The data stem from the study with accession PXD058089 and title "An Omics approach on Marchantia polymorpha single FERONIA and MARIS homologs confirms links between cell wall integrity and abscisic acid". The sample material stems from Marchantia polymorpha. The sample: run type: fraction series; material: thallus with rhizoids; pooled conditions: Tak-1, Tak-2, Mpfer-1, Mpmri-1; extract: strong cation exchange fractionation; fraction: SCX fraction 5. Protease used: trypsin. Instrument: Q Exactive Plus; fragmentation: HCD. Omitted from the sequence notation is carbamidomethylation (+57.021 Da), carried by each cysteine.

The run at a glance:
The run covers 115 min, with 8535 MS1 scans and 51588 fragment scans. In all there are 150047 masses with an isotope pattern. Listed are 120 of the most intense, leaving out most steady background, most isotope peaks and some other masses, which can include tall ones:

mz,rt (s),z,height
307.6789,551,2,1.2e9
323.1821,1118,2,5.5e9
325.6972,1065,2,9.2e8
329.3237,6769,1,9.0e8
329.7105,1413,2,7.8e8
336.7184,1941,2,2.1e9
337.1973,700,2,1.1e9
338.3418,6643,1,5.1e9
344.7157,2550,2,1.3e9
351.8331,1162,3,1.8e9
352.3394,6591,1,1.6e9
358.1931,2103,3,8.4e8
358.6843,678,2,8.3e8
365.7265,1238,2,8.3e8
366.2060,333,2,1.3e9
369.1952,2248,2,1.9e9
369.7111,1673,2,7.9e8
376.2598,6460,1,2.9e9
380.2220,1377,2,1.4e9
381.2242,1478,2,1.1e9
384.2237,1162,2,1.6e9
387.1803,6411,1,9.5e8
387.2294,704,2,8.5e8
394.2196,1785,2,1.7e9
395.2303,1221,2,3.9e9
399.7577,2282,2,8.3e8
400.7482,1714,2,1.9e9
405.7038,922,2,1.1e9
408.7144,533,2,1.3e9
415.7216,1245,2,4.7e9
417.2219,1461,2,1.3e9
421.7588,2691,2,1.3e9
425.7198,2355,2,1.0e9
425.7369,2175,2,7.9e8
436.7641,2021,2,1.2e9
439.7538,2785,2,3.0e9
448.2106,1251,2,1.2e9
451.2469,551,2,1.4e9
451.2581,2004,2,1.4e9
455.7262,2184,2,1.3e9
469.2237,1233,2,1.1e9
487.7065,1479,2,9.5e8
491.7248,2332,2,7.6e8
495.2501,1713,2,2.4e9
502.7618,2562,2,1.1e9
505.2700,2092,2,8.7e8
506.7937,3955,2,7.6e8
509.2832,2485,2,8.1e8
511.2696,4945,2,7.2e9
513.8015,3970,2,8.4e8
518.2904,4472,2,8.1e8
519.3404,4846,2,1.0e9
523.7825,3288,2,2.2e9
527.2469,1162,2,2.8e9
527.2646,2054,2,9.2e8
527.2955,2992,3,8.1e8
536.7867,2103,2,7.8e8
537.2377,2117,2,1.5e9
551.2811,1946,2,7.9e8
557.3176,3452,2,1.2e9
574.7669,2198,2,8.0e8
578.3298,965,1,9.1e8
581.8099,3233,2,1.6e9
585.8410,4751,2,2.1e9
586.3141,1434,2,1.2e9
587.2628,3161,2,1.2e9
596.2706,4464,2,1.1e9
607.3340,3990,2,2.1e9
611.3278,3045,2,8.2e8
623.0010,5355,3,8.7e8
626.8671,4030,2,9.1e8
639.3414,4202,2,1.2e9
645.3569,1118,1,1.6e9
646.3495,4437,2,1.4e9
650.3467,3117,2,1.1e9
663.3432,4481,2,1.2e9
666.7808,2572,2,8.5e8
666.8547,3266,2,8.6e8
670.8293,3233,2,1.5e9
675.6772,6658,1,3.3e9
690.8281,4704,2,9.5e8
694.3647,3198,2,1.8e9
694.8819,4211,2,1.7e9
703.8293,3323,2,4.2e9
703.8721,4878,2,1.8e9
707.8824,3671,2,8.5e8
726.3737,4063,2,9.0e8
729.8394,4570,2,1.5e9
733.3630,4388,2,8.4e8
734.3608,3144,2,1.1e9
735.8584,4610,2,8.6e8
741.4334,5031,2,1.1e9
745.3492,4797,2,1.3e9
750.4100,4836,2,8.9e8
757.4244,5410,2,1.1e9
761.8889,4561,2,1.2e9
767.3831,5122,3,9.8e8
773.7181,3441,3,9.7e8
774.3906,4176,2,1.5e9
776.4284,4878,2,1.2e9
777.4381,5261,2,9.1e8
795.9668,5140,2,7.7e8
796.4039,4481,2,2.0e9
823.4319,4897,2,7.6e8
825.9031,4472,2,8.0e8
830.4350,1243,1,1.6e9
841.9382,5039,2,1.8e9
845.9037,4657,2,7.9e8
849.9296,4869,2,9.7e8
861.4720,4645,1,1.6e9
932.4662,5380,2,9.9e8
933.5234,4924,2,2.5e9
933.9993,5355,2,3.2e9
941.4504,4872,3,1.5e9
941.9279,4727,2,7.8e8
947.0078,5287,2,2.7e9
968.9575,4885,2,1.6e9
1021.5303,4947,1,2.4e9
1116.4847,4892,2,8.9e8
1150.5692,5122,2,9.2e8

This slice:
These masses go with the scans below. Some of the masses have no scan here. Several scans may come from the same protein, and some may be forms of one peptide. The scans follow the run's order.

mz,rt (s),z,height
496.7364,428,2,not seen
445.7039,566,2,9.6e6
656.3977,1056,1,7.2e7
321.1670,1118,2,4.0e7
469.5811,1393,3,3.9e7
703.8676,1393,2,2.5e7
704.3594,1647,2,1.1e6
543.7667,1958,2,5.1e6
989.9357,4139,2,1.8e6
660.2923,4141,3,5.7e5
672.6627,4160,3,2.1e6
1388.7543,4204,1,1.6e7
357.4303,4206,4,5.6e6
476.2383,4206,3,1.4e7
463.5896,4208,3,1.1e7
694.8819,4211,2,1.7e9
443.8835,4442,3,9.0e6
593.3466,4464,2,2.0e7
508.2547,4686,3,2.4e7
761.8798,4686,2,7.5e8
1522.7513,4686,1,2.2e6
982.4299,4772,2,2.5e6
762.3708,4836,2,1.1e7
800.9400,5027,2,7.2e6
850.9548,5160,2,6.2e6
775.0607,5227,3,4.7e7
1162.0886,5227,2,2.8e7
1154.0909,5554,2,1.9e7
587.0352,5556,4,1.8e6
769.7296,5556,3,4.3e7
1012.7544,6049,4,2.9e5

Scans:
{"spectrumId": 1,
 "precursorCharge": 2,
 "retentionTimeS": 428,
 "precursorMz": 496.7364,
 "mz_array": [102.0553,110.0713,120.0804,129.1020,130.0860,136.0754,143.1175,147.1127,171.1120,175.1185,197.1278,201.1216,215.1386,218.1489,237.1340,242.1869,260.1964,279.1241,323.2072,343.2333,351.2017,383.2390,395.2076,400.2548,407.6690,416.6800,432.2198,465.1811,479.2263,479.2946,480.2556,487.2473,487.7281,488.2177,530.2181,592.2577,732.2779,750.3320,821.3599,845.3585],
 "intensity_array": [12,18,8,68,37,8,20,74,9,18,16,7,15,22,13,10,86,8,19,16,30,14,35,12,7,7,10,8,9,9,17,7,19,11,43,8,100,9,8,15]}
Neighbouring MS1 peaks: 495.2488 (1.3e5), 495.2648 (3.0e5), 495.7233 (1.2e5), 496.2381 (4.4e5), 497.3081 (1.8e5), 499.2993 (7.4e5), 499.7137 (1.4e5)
Explained peaks: none
Peptide call: not identified

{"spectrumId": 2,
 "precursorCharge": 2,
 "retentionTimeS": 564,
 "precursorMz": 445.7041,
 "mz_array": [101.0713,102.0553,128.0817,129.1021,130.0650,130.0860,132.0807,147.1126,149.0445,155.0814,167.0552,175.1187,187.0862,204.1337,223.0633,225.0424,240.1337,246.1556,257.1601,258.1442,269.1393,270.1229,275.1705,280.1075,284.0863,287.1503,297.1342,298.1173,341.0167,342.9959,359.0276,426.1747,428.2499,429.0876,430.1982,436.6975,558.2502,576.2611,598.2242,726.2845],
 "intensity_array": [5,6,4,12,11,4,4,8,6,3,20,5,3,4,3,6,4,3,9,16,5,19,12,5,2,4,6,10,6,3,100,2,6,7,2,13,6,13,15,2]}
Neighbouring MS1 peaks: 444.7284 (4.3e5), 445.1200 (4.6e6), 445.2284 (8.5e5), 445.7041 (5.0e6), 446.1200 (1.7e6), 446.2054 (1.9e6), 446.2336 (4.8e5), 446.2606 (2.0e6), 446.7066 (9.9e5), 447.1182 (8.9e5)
Explained peaks:
y_2-17	258.14
b_5-18	598.22
parent-18^2	436.70
y_5	576.26
y_1-18	129.10
y_2	275.17
b_2-17	298.12
y_2-18	257.16
y_1	147.11
y_5-18	558.25
imm(E)	102.06
b_2-18	297.13
a_1	101.07
y_1-17	130.09
a_2	287.15
b_6-18	726.28
b_3-18	426.17
y_4-17	430.20
Peptide call: QWEGDQK 80%
Source protein: Protein kinase domain-containing protein (AXG93_406s1640, A0A176VEG7), if the peptide is right

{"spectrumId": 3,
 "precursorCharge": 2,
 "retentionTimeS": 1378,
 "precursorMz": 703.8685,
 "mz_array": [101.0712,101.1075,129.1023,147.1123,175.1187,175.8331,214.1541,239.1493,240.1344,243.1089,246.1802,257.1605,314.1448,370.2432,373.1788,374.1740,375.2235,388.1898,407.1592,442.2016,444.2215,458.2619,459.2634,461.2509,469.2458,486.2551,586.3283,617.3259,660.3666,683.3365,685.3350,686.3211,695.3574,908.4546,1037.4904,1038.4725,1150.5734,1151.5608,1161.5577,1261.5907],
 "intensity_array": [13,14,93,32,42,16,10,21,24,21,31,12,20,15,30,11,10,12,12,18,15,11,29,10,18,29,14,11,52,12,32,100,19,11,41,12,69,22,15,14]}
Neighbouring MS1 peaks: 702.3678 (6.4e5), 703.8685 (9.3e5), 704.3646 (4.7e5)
Explained peaks:
y_1-18	129.10
y_9	1150.57
y_8	1037.49
y_1	147.11
y_2	246.18
y_4-17	486.26
b_2-17	240.13
b_2-18	239.15
parent-17^2	695.36
b_9	1161.56
b_7-17^2	444.22
b_3	370.24
y_10-17	1261.59
a_1	101.11
imm(Q)	101.07
b_2	257.16
y_5	617.33
y_7	908.45
y_3	375.22
Peptide call: KQIEQYNQEVK 99%
Source protein: ATP synthase subunit alpha, chloroplastic (atpA, P06283)

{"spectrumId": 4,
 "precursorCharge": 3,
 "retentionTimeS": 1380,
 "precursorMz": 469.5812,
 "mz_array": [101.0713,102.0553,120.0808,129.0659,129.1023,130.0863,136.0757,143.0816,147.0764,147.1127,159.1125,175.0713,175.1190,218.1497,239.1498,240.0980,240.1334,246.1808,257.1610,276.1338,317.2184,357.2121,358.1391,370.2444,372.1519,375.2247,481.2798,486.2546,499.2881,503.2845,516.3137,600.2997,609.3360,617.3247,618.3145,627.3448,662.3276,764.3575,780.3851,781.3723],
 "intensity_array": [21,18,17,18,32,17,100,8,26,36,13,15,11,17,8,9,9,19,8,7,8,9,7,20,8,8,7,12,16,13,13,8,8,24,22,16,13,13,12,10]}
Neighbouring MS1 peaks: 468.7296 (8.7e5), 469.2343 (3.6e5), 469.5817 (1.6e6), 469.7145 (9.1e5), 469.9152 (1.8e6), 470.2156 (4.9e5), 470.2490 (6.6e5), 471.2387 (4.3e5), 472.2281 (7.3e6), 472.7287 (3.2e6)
Same neutral mass as scan 3, at another charge and at about the same time. The peaks in common include that scan's b_2, b_3, y_1, y_2, y_3 and y_5.
Explained peaks:
imm(Y)	136.08
y_1	147.11
y_1-18	129.10
y_5	617.32
imm(Q)	101.07
b_3	370.24
y_2	246.18
imm(E)	102.06
y_1-17	130.09
b_2-18^2	120.08
b_4	499.29
b_5	627.34
y_4	503.28
y_4-17	486.25
y_6	780.39
y_3-18	357.21
b_2-17	240.13
b_5-18	609.34
y_5-17	600.30
b_2	257.16
int NQE	372.15
b_2-18	239.15
y_3	375.22
b_4-18	481.28
Peptide call: KQIEQYNQEVK 99%
Source protein: ATP synthase subunit alpha, chloroplastic (atpA, P06283)

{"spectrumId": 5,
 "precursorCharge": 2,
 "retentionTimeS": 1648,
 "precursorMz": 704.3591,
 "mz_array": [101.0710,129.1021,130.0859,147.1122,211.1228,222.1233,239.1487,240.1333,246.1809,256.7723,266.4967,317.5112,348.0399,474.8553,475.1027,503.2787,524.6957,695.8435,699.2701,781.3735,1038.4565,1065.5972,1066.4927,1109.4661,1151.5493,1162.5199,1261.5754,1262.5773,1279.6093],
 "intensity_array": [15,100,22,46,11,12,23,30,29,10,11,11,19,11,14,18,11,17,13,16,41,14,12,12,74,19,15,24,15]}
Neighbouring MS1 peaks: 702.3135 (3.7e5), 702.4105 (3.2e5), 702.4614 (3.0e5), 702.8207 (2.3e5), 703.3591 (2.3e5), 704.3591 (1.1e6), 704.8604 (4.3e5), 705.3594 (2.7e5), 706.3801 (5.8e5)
Compared with scan 3, the neutral mass is about 0.98 Da heavier. Shared peaks include scan 3's y_1 and y_2. Moved by the same mass: scan 3's b_9 to 1162.52, y_8 to 1038.46, y_9 to 1151.55.
Explained peaks:
y_1-18	129.10
y_9	1151.55
y_1	147.11
y_8	1038.46
b_2-17	240.13
y_2	246.18
y_10-17	1262.58
b_2-18	239.15
y_1-17	130.09
b_9	1162.52
y_4	503.28
parent-17^2	695.84
y_6	781.37
y_10	1279.61
imm(Q)	101.07
b_10	1261.58
Peptide call: KQIEQYN[Deamidated]QEVK 90%
Source protein: ATP synthase subunit alpha, chloroplastic (atpA, P06283)

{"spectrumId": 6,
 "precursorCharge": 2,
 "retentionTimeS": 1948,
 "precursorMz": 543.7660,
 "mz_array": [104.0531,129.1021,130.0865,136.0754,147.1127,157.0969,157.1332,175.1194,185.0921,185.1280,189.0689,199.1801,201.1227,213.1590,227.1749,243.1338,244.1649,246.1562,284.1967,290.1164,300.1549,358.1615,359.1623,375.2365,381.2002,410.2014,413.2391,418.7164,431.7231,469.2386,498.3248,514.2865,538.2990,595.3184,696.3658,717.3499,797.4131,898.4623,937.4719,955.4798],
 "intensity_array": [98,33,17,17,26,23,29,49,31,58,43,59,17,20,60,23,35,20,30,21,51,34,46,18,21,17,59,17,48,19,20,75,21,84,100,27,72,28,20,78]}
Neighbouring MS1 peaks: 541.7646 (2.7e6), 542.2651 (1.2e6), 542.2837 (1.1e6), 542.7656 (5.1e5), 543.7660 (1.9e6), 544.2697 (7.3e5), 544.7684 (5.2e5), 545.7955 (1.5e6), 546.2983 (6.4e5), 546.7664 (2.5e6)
Explained peaks:
y_6	696.37
imm(M)	104.05
y_5	595.32
y_9	955.48
y_7	797.41
y_1	175.12
b_2	189.07
y_8	898.46
b_3	290.12
y_4	538.30
y_9-18	937.47
y_9-18^2	469.24
y_3	375.24
imm(Y)	136.08
int TV	201.12
Peptide call: MGTTTGYTVR 99%
Source protein: Large ribosomal subunit protein uL23c (rpl23, A0A2Z6DTB6)

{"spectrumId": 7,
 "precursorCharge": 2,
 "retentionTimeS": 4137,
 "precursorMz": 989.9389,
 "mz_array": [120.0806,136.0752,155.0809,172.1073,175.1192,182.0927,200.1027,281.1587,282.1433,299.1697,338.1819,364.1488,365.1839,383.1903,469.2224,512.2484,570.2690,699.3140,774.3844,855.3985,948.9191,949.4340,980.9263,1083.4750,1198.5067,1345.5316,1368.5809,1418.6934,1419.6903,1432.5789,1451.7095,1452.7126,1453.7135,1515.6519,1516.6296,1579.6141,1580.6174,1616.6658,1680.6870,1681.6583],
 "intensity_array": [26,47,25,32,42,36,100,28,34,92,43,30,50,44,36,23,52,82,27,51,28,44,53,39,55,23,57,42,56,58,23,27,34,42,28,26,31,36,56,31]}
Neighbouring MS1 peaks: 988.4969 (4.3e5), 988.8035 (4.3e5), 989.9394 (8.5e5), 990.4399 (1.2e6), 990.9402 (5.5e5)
Explained peaks:
b_2	200.10
b_3	299.17
y_5	699.31
y_12	1432.58
y_12-64	1368.58
y_14	1680.69
y_10	1198.51
parent-18^2	980.93
y_4	570.27
y_7	855.40
imm(Y)	136.08
b_4-17	383.19
y_2	338.18
y_13-64	1515.65
y_1	175.12
y_9	1083.48
b_2-18	182.09
y_3	469.22
b_3-17	282.14
a_2	172.11
b_3-18	281.16
imm(F)	120.08
y_11	1345.53
Peptide call: QAVTFSM[Oxidation]DNNGVETMYR 99%
Source protein: Protein kinase domain-containing protein (AXG93_406s1640, A0A176VEG7)

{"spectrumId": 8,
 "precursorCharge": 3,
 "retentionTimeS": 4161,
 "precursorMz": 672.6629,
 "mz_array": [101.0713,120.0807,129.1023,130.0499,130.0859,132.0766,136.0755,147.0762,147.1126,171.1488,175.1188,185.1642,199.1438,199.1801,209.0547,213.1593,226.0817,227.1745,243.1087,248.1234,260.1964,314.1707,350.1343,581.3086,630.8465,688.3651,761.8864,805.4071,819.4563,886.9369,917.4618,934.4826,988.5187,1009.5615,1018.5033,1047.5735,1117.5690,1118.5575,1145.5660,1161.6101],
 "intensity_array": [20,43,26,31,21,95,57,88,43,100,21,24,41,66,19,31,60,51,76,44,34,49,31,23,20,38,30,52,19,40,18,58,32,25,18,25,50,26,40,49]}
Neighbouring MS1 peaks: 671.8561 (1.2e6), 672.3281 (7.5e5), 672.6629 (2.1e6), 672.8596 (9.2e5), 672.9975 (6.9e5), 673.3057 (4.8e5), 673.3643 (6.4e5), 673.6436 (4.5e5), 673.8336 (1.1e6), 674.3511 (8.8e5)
Explained peaks:
b_2	243.11
b_2-17	226.08
y_8	934.48
imm(Y)	136.08
y_14^2	805.41
y_10	1161.61
y_1	147.11
imm(F)	120.08
y_15^2	886.94
y_2	260.20
int SFD	350.13
y_13^2	761.89
y_1-18	129.10
y_9	1047.57
y_10^2	581.31
y_1-17	130.09
y_11^2	630.85
imm(Q)	101.07
y_7	819.46
y_8-17	917.46
Peptide call: NQYSFDVNIDSNKTEIK picked at isotope +1 99%
Source protein: Large ribosomal subunit protein uL23c (rpl23, A0A2Z6DTB6)

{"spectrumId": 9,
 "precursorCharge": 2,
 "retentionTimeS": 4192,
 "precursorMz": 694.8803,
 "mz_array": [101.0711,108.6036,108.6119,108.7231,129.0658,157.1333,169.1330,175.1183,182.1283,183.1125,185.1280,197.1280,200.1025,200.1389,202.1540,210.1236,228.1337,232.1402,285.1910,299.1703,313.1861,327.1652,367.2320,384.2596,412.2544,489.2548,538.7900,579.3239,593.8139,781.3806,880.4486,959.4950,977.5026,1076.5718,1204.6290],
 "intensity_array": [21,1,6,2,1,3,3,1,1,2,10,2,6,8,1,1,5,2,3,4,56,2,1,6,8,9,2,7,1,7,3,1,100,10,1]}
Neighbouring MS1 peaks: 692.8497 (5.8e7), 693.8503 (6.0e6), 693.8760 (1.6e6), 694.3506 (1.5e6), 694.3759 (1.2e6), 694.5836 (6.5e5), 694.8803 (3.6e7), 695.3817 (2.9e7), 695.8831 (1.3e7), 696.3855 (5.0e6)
Explained peaks:
y_9	977.50
b_3	313.19
imm(Q)	101.07
b_2	185.13
y_10	1076.57
y_9^2	489.25
int QV-28	200.14
b_4	412.25
y_5	579.32
y_7	781.38
a_4	384.26
int AQ	200.10
int QV	228.13
int AQV	299.17
a_2	157.13
y_8	880.45
int VP-28	169.13
a_3	285.19
int VP	197.13
y_2	232.14
y_10^2	538.79
y_11	1204.63
y_11-18^2	593.81
y_9-18	959.50
y_1	175.12
Peptide call: IAQVPVSDAYLGR 99%
Source protein: a variant or close relative of ATP synthase subunit alpha, chloroplastic (atpA, P06283)

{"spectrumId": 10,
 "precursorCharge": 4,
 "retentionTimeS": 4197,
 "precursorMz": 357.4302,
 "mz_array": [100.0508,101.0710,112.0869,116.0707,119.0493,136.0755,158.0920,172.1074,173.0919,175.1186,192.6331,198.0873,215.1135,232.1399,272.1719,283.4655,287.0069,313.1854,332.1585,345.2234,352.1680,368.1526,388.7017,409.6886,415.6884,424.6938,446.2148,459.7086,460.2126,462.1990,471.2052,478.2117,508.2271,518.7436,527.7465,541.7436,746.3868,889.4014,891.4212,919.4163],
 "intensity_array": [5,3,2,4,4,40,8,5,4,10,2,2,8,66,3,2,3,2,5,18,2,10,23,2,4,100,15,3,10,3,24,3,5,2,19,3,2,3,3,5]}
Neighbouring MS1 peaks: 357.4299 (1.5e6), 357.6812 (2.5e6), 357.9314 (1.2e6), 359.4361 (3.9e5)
Compared with scan 9, this peptide measures about 37.95 Da heavier. Recurring here: that scan's b_3, y_1 and y_2. Shifted by that mass, divided by the ion's charge: that scan's y_9^2 to 508.23.
Explained peaks:
y_2	232.14
imm(Y)	136.08
y_3	345.22
y_1	175.12
y_1-17	158.09
y_2-17	215.11
y_9^2	508.23
b_9	919.42
a_9	891.42
imm(Q)	101.07
b_3	313.19
imm(R-17)	112.09
Peptide call: IAQVPVSDAYLGR, carrying a calcium ion in place of two protons (+37.947 Da) at an undetermined site 90%
Source protein: a variant or close relative of ATP synthase subunit alpha, chloroplastic (atpA, P06283)

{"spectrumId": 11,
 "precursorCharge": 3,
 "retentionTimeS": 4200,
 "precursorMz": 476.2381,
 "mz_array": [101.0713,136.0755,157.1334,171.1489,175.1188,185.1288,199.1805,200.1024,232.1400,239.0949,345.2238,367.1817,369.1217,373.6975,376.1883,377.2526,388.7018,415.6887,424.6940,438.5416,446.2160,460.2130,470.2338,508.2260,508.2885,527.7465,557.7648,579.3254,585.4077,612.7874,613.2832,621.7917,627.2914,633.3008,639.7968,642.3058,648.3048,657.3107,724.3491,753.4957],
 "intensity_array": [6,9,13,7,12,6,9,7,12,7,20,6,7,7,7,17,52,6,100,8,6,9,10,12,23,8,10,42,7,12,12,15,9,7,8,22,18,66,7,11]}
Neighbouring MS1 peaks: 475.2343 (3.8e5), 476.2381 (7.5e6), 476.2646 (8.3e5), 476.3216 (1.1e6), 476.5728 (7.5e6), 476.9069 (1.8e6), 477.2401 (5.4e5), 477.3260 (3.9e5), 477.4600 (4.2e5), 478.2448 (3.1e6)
Same neutral mass as scan 10, at another charge and at about the same time. The peaks in common include scan 10's y_1, y_2, y_3 and y_9^2.
Explained peaks:
y_12^2	657.31
y_5	579.33
y_4	508.29
y_3	345.22
y_12-18^2	648.30
y_11^2	621.79
a_2	157.13
y_2	232.14
y_9^2	508.23
y_11-17^2	613.28
y_1	175.12
y_11-18^2	612.79
y_10^2	557.76
parent-18^3	470.23
imm(Y)	136.08
y_12^3	438.54
int AQ	200.10
imm(Q)	101.07
b_2	185.13
Peptide call: IAQVPVSDAYLGR, carrying a calcium ion in place of two protons (+37.947 Da) at an undetermined site 90%
Source protein: a variant or close relative of ATP synthase subunit alpha, chloroplastic (atpA, P06283)

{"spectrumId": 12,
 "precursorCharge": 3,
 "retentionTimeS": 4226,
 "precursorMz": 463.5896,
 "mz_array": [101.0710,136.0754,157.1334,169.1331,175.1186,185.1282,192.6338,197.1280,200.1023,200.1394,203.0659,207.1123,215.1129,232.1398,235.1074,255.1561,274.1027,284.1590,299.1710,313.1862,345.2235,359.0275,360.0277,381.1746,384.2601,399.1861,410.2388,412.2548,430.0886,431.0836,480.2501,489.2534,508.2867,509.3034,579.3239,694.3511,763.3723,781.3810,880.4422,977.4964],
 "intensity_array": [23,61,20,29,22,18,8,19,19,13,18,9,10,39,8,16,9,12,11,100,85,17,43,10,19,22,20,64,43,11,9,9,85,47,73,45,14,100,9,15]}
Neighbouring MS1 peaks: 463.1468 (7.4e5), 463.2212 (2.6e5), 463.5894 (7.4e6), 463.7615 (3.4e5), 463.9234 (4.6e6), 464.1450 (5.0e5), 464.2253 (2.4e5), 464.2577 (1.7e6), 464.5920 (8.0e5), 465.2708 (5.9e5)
Same neutral mass as scan 9, at another charge. Shared peaks include that scan's b_4, y_1, y_2, y_5, y_7, y_8, y_9 and y_9^2.
Explained peaks:
y_7	781.38
b_3	313.19
y_3	345.22
y_4	508.29
y_5	579.32
b_4	412.25
imm(Y)	136.08
b_5	509.30
y_6	694.35
y_2	232.14
int VP-28	169.13
imm(Q)	101.07
y_1	175.12
int PVSD	399.19
a_2	157.13
a_4	384.26
int VP	197.13
int AQ	200.10
b_2	185.13
int SD	203.07
y_9	977.50
y_7-18	763.37
int PVS	284.16
int AQV	299.17
y_2-17	215.11
int SDA	274.10
y_9^2	489.25
y_8	880.44
y_9-18^2	480.25
int AY-28	207.11
int AY	235.11
Peptide call: IAQVPVSDAYLGR 99%
Source protein: a variant or close relative of ATP synthase subunit alpha, chloroplastic (atpA, P06283)

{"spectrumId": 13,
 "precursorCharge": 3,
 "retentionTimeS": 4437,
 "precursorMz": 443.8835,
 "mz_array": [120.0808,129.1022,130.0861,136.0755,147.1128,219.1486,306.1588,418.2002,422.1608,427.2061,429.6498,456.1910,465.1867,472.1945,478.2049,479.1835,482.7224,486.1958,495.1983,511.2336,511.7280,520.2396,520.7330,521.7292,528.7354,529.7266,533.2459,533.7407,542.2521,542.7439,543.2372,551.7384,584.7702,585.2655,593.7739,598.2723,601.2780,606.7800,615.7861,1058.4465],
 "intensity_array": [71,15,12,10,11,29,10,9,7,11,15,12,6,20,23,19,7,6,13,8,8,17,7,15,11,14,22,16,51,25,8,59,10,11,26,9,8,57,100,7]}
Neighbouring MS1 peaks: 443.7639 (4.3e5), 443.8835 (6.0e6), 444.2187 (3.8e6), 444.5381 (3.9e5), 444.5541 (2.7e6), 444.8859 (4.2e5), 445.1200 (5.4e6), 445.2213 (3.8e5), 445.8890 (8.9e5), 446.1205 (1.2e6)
Explained peaks:
y_10^2	615.79
imm(F)	120.08
y_10-18^2	606.78
y_9^2	542.25
a_2	219.15
y_9-18^2	533.25
y_9-17^2	533.74
y_1-18	129.10
y_1-17	130.09
y_1	147.11
y_7^2	427.21
y_7-18^2	418.20
y_8-18^2	482.72
Peptide call: VFTEQAENLLK + a calcium ion in place of two protons (+37.947 Da) (site open) 40%
Source protein: ATP synthase subunit alpha, chloroplastic (atpA, P06283), if the peptide is right

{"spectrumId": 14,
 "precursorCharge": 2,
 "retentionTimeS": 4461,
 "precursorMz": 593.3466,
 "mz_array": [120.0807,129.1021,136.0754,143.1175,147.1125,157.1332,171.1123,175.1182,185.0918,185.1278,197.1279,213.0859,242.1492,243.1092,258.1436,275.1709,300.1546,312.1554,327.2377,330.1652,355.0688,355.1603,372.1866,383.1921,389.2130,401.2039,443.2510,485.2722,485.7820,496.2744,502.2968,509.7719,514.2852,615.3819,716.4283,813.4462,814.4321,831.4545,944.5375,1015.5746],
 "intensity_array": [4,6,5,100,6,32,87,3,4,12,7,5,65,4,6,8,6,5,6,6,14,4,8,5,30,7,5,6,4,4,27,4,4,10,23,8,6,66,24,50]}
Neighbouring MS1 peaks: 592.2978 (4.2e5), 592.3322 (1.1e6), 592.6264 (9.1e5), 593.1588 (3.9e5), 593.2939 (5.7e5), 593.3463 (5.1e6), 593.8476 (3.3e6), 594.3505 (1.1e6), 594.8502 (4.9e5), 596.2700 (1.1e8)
Explained peaks:
a_2	143.12
b_2	171.11
y_7	831.45
b_3	242.15
y_9	1015.57
int AI-28	157.13
y_3	389.21
y_4	502.30
y_8	944.54
y_6	716.43
int AI	185.13
y_5	615.38
y_3-17	372.19
y_2	275.17
y_7-18	813.45
int AIDT	401.20
int IDT	330.17
int AID	300.15
y_7-17	814.43
y_2-17	258.14
y_1	147.11
y_4-17	485.27
y_1-18	129.10
int IDT-18	312.16
int IDTI	443.25
int NQ	243.11
Peptide call: AVAIDTILNQK 99%
Source protein: ATP synthase subunit alpha, chloroplastic (atpA, P06283)

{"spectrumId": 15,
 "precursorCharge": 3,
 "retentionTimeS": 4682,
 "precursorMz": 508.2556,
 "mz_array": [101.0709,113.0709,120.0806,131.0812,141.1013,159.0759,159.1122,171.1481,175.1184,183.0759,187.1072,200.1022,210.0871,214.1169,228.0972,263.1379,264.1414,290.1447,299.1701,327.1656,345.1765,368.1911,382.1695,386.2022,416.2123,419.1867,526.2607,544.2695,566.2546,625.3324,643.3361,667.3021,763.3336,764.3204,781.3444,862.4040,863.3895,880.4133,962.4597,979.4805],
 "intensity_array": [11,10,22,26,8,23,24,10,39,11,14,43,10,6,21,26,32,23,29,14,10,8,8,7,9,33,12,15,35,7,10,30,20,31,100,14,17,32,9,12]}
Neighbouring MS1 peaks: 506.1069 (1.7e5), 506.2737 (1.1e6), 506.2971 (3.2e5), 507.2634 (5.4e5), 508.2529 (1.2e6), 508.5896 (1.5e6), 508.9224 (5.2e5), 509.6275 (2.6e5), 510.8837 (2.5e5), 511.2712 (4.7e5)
Explained peaks:
y_6	781.34
int AQ	200.10
y_1	175.12
y_4	566.25
y_3	419.19
y_7	880.41
y_6-17	764.32
y_5	667.30
int VAQ	299.17
a_2	131.08
int SV-28	159.11
b_2	159.08
y_2	290.14
imm(F)	120.08
b_3-18	228.10
y_6-18	763.33
y_7-17	863.39
b_6	544.27
b_4-18	327.17
int SV	187.11
y_7-18	862.40
b_6-18	526.26
y_8	979.48
imm(Q)	101.07
b_7	643.34
b_4	345.18
y_8-17	962.46
b_5	416.21
y_6-18^2	382.17
b_7-18	625.33
int SVAQ	386.20
int VN	214.12
Peptide call: ASSVAQVVNTFEDR 99%
Source protein: ATP synthase subunit alpha, chloroplastic (atpA, P06283)

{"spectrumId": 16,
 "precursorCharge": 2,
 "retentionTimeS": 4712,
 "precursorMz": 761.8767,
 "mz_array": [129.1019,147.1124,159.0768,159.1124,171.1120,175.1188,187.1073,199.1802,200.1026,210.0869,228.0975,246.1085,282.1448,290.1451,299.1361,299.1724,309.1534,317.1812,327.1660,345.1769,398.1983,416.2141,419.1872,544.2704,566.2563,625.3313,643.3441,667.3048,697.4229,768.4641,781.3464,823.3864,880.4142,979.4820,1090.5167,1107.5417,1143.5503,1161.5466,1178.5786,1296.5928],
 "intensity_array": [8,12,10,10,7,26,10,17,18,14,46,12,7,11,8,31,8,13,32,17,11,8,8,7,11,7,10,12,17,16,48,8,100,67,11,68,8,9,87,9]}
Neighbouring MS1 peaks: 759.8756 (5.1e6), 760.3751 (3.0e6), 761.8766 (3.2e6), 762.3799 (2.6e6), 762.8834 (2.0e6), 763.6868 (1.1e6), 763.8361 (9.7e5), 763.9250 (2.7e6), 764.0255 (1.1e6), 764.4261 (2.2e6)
Same neutral mass as scan 15, in a different charge state and at about the same time. Recurring here: that scan's y_1, y_2, y_3, y_4, y_5, y_6, y_7 and y_8.
Explained peaks:
y_7	880.41
y_10	1178.58
y_9	1107.54
y_8	979.48
y_6	781.35
b_3-18	228.10
b_4-18	327.17
int VAQ	299.17
y_1	175.12
int AQ	200.10
b_4	345.18
a_4	317.18
y_5	667.30
b_3	246.11
y_4	566.26
y_2	290.15
y_9-17	1090.52
int SV	187.11
int SV-28	159.11
b_7	643.34
b_2	159.08
y_10-17	1161.55
b_5	416.21
y_3	419.19
int VA	171.11
b_6	544.27
b_7-18	625.33
Peptide call: ASSVAQVVNTFEDR 99%
Source protein: ATP synthase subunit alpha, chloroplastic (atpA, P06283)

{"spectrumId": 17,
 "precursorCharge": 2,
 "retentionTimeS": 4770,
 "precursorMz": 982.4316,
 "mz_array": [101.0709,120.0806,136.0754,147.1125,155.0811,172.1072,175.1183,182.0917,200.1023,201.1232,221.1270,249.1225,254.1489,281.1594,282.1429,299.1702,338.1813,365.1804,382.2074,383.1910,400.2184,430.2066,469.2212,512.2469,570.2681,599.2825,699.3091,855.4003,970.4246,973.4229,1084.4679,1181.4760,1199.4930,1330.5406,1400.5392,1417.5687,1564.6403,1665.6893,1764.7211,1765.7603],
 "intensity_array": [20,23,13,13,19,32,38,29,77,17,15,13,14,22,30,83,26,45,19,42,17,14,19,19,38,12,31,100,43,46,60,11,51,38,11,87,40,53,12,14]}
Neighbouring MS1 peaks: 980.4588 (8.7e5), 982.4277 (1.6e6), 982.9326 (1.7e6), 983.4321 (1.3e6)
Compared with scan 7, the neutral mass is about 15.01 Da lighter. Shared peaks include scan 7's b_2, b_3, y_1, y_2, y_3, y_4, y_5 and y_7. Shifted by that mass: that scan's y_11 to 1330.54, y_12 to 1417.57, y_14 to 1665.69.
Explained peaks:
y_7	855.40
y_12	1417.57
b_3	299.17
b_2	200.10
y_9	1084.47
y_14	1665.69
y_10	1199.49
parent-18^2	973.42
y_8	970.42
b_4-17	383.19
y_13	1564.64
y_4	570.27
y_1	175.12
y_11	1330.54
a_2	172.11
y_5	699.31
b_3-17	282.14
b_2-18	182.09
y_2	338.18
imm(F)	120.08
b_3-18	281.16
a_1	101.07
b_4-18	382.21
y_3	469.22
b_4	400.22
int VT	201.12
int TF-28	221.13
int TF	249.12
imm(Y)	136.08
y_12-17	1400.54
y_10-18	1181.48
Peptide call: QAVTFSMDNN[Deamidated]GVETMYR 99%
Source protein: Protein kinase domain-containing protein (AXG93_406s1640, A0A176VEG7)

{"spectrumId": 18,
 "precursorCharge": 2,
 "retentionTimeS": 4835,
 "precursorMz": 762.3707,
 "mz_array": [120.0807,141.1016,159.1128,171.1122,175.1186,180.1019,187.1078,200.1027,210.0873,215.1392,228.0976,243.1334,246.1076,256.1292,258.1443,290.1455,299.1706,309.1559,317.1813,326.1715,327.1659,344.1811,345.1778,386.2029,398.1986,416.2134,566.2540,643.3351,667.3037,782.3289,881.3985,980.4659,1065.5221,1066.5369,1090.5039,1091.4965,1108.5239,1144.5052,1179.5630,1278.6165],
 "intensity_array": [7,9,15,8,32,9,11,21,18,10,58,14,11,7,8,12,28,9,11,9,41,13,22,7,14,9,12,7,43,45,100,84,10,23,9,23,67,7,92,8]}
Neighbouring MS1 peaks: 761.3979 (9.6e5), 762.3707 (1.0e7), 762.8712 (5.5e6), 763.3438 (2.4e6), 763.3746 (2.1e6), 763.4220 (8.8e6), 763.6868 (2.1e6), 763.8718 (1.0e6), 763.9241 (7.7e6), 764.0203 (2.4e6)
Relative to scan 15, this peptide measures about 0.98 Da heavier. Recurring here: that scan's b_4, b_5, b_7, y_1, y_2, y_4 and y_5. Moved by the same mass: scan 15's y_6 to 782.33, y_7 to 881.40, y_8 to 980.47.
Explained peaks:
y_7	881.40
y_10	1179.56
y_8	980.47
y_9	1108.52
b_3-18	228.10
y_6	782.33
y_5	667.30
b_4-18	327.17
y_1	175.12
int VAQ	299.17
y_9-17	1091.50
b_4	345.18
int AQ	200.10
int SV-28	159.11
b_5-18	398.20
y_2	290.15
y_4	566.25
b_3	246.11
a_4	317.18
int SV	187.11
y_9-18	1090.50
b_5	416.21
int VA	171.11
int SVA	258.14
int SVAQ	386.20
b_7	643.34
imm(F)	120.08
Peptide call: ASSVAQVVN[Deamidated]TFEDR 99%
Source protein: ATP synthase subunit alpha, chloroplastic (atpA, P06283)

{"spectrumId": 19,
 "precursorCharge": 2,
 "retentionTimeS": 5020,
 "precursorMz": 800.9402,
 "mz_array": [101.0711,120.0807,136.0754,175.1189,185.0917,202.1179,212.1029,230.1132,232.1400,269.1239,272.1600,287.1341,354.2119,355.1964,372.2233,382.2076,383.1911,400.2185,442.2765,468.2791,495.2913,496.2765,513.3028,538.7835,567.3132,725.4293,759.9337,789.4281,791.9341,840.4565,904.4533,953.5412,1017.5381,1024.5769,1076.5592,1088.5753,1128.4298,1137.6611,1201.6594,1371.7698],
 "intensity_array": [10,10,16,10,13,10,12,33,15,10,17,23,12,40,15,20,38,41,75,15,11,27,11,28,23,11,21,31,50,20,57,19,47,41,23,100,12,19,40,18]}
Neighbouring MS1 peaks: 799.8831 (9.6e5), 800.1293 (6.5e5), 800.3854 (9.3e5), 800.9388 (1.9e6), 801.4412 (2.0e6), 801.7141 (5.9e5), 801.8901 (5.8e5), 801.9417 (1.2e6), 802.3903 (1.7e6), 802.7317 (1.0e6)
Explained peaks:
y_10	1088.58
y_4	442.28
y_8	904.45
parent-18^2	791.93
y_9	1017.54
b_4	400.22
y_10-64	1024.58
y_11	1201.66
b_4-17	383.19
b_2	230.11
y_7	789.43
b_5-17	496.28
b_3	287.13
b_6-17	567.31
y_8-64	840.46
b_4-18	382.21
y_11-64	1137.66
y_9-64	953.54
y_13	1371.77
int TGL	272.16
y_2	232.14
a_4	372.22
b_2-18	212.10
b_5-18	495.29
b_5	513.30
y_7-64	725.43
y_1	175.12
a_1	101.07
a_2	202.12
b_3-18	269.12
Peptide call: QTGLIAIDSM[Oxidation]IPIGR 99%
Source protein: ATP synthase subunit alpha, chloroplastic (atpA, P06283)

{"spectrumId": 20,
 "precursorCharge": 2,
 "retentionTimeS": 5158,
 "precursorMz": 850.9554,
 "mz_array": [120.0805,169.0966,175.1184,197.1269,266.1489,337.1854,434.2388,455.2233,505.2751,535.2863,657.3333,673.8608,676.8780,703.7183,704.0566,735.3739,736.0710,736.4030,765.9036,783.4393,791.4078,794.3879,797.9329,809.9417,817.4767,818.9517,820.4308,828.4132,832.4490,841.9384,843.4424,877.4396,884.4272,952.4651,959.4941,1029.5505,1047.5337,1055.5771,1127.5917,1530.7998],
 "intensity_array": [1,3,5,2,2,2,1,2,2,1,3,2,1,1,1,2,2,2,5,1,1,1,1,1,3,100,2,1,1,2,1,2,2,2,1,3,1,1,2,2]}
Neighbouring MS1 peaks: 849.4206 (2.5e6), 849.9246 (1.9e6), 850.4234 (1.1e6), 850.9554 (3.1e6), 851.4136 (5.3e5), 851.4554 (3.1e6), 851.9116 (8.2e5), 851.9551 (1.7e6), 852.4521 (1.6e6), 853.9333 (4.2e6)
Explained peaks:
parent-64^2	818.95
y_1	175.12
y_9	1029.55
y_7	817.48
parent-18^2	841.94
b_7-64	820.43
b_7	884.43
Peptide call: [Acetyl]-M[Oxidation]VNIRPDEISSIIR 60%
Source protein: ATP synthase subunit alpha, chloroplastic (atpA, P06283), if the peptide is right

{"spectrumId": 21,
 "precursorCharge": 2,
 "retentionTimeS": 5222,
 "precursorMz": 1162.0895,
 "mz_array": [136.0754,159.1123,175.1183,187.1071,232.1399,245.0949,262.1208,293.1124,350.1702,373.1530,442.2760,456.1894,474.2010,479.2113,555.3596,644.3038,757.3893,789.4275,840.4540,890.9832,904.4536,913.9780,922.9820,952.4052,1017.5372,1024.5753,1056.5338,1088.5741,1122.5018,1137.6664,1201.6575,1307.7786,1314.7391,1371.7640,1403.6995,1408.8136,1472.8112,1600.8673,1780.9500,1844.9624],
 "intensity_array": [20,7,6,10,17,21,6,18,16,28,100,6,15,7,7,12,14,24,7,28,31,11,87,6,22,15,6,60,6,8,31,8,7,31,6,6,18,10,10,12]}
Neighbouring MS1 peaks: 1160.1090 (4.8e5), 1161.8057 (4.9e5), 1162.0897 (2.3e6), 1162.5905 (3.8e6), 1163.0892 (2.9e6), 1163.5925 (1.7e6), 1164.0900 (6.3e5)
Compared with scan 19, the neutral mass is about 722.30 Da heavier. Shared peaks include that scan's y_2, y_4, y_7, y_8, y_9, y_10, y_11 and y_13. Moved by the same mass: scan 19's b_2 to 952.41 (b_8 here), b_4 to 1122.50 (b_10 here).
Explained peaks:
y_4	442.28
y_17^2	922.98
y_10	1088.57
y_8	904.45
y_11	1201.66
y_13	1371.76
y_17-64^2	890.98
int PM[Oxidation]Q	373.15
y_7	789.43
y_9	1017.54
int PM[Oxidation]	245.09
imm(Y)	136.08
int YE	293.11
y_14	1472.81
y_2	232.14
b_3	350.17
y_10-64	1024.58
int PM[Oxidation]QT	474.20
y_17	1844.96
int PM[Oxidation]QTGL	644.30
y_17-18^2	913.98
b_2	187.11
y_15	1600.87
y_17-64	1780.95
y_11-64	1137.67
y_5	555.36
b_4	479.21
y_12	1314.74
y_8-64	840.45
a_2	159.11
b_8	952.41
y_1	175.12
y_14-64	1408.81
b_10	1122.50
Peptide call: SVYEPM[Oxidation]QTGLIAIDSM[Oxidation]IPIGR 99%
Source protein: ATP synthase subunit alpha, chloroplastic (atpA, P06283)

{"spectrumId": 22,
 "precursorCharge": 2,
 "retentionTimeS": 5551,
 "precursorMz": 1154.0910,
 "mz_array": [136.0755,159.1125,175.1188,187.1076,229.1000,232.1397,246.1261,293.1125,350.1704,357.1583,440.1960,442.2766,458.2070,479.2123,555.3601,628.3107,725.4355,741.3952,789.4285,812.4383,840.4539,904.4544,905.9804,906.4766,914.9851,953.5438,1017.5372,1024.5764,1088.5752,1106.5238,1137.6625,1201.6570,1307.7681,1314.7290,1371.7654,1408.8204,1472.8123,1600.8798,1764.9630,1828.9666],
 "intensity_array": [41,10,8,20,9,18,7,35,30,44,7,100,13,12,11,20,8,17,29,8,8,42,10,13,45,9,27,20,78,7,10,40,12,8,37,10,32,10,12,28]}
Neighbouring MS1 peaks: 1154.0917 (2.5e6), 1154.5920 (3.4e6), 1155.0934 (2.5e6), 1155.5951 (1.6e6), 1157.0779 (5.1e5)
Relative to scan 21, this peptide measures about 16.00 Da lighter. Recurring here: scan 21's y_7, y_8, y_9, y_10, y_11, y_13, y_14 and y_15. Shifted by that mass, divided by the ion's charge: scan 21's b_10 to 1106.52, y_17 to 1828.97, y_17^2 to 914.99.
Explained peaks:
y_4	442.28
y_10	1088.58
y_17^2	914.99
int PMQ	357.16
y_8	904.45
imm(Y)	136.08
y_11	1201.66
y_13	1371.77
int YE	293.11
y_14	1472.81
b_3	350.17
y_7	789.43
y_17	1828.97
y_9	1017.54
y_10-64	1024.58
b_2	187.11
int PMQTGL	628.31
y_2	232.14
int PMQT	458.21
y_17-17^2	906.48
y_17-64	1764.96
b_4	479.21
y_13-64	1307.77
y_5	555.36
y_15	1600.88
y_14-64	1408.82
a_2	159.11
y_11-64	1137.66
y_17-18^2	905.98
int PM	229.10
y_9-64	953.54
y_8-64	840.45
y_1	175.12
b_10	1106.52
Peptide call: SVYEPMQTGLIAIDSM[Oxidation]IPIGR 99%
Source protein: ATP synthase subunit alpha, chloroplastic (atpA, P06283)

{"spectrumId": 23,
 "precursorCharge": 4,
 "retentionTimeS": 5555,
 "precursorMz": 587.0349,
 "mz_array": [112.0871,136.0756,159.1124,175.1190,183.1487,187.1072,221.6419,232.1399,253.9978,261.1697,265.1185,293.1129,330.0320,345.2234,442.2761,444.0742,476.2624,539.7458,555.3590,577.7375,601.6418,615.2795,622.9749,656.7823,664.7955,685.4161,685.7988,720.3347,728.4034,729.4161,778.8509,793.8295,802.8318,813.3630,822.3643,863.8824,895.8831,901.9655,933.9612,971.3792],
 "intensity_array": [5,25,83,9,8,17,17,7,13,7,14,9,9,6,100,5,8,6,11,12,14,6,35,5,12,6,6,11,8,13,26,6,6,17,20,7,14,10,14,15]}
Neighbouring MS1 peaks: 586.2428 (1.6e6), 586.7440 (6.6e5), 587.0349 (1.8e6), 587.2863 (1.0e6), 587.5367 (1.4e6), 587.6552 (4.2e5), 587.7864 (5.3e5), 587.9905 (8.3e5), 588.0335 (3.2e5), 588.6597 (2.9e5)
Explained peaks:
y_4	442.28
a_2	159.11
imm(Y)	136.08
y_4^2	221.64
b_2	187.11
int YE-28	265.12
y_17^2	933.96
y_5	555.36
y_1	175.12
int YE	293.11
y_2	232.14
y_3	345.22
imm(R-17)	112.09
Peptide call: SVYEPMQTGLIAIDSM[Oxidation]IPIGR + a calcium ion in place of two protons (+37.947 Da) (site open) 30%; alternatively SVYEPM[Oxidation]QTGLIAIDSMIPIGR + a calcium ion in place of two protons (+37.947 Da) (site open) 5%
Same sequence; the site is what is uncertain.
Source protein: ATP synthase subunit alpha, chloroplastic (atpA, P06283), if the peptide is right

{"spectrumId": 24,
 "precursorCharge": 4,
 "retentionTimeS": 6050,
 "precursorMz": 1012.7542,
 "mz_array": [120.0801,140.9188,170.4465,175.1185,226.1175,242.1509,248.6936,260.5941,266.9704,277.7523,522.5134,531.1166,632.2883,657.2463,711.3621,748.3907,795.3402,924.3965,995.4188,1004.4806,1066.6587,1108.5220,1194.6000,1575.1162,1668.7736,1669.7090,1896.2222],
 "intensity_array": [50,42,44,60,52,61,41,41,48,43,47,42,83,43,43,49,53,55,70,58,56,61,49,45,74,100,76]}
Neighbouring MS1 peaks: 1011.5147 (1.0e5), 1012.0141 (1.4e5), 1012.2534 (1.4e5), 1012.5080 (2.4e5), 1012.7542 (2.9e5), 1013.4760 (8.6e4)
Explained peaks:
y_4	632.29
y_14	1668.77
y_7	995.42
y_8	1108.52
b_3	242.15
y_1	175.12
y_6	924.40
y_5	795.34
imm(F)	120.08
b_7	748.39
Peptide call: GALEYTIVVAETANSPATLQYLAPYTGAALAEYFM[Oxidation]YR picked at isotope +3 55%; alternatively GALEYTIVVAETAN[Deamidated]SPATLQYLAPYTGAALAEYFM[Oxidation]YR picked at isotope +2 25%; alternatively GALEYTIVVAETANSPATLQ[Deamidated]YLAPYTGAALAEYFM[Oxidation]YR picked at isotope +2 5%
Either deamidation, or the instrument picked a heavier isotope.
Source protein: ATP synthase subunit alpha, chloroplastic (atpA, P06283)

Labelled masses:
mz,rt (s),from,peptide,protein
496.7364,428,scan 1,unassigned,-
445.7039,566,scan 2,QWEGDQK (uncertain),"Protein kinase domain-containing protein (A0A176VEG7), if the peptide is right"
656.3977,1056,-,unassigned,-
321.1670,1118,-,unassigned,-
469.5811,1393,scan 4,KQIEQYNQEVK,atpA
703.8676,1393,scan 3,KQIEQYNQEVK,atpA
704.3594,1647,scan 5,KQIEQYN[Deamidated]QEVK,atpA
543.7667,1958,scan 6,MGTTTGYTVR,rpl23
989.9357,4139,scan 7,QAVTFSM[Oxidation]DNNGVETMYR,Protein kinase domain-containing protein (A0A176VEG7)
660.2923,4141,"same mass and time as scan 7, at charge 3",QAVTFSM[Oxidation]DNNGVETMYR,Protein kinase domain-containing protein (A0A176VEG7)
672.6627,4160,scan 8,NQYSFDVNIDSNKTEIK picked at isotope +1,rpl23
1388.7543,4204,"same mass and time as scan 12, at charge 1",IAQVPVSDAYLGR,a variant or close relative of atpA
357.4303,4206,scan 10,IAQVPVSDAYLGR with a calcium ion in place of two protons (+37.947 Da) (unlocalised),a variant or close relative of atpA
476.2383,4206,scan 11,IAQVPVSDAYLGR with a calcium ion in place of two protons (+37.947 Da); the site is not settled,a variant or close relative of atpA
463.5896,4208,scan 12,IAQVPVSDAYLGR,a variant or close relative of atpA
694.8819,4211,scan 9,IAQVPVSDAYLGR,a variant or close relative of atpA
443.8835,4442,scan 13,"VFTEQAENLLK plus a calcium ion in place of two protons (+37.947 Da), site not determined (only a guess)","atpA, if the peptide is right"
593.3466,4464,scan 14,AVAIDTILNQK,atpA
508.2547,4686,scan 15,ASSVAQVVNTFEDR,atpA
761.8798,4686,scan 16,ASSVAQVVNTFEDR,atpA
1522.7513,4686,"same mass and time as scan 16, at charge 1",ASSVAQVVNTFEDR,atpA
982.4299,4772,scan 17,QAVTFSMDNN[Deamidated]GVETMYR,Protein kinase domain-containing protein (A0A176VEG7)
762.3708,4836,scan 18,ASSVAQVVN[Deamidated]TFEDR,atpA
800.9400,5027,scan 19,QTGLIAIDSM[Oxidation]IPIGR,atpA
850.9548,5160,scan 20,[Acetyl]-M[Oxidation]VNIRPDEISSIIR (uncertain),"atpA, if the peptide is right"
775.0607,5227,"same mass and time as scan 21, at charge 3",SVYEPM[Oxidation]QTGLIAIDSM[Oxidation]IPIGR,atpA
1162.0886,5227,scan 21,SVYEPM[Oxidation]QTGLIAIDSM[Oxidation]IPIGR,atpA
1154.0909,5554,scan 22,SVYEPMQTGLIAIDSM[Oxidation]IPIGR,atpA
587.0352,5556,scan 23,"SVYEPMQTGLIAIDSM[Oxidation]IPIGR plus a calcium ion in place of two protons (+37.947 Da), site not determined (only a guess)","atpA, if the peptide is right"
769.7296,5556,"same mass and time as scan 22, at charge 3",SVYEPMQTGLIAIDSM[Oxidation]IPIGR,atpA
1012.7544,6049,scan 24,GALEYTIVVAETANSPATLQYLAPYTGAALAEYFM[Oxidation]YR picked at isotope +3 (uncertain),atpA

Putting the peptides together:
- Scans 3, 4, 5, 9, 10, 11, 12, 14, 15, 16, 18, 19, 21, 22 and 24: 7 peptides of ATP synthase subunit alpha, chloroplastic (atpA, P06283) or of its close relatives. Scans 13, 20 and 23 may belong here too.
- Scans 6 and 8: 2 peptides of Large ribosomal subunit protein uL23c (rpl23, A0A2Z6DTB6). These scans cover residues 20-36 and 62-71 of its 91 residues.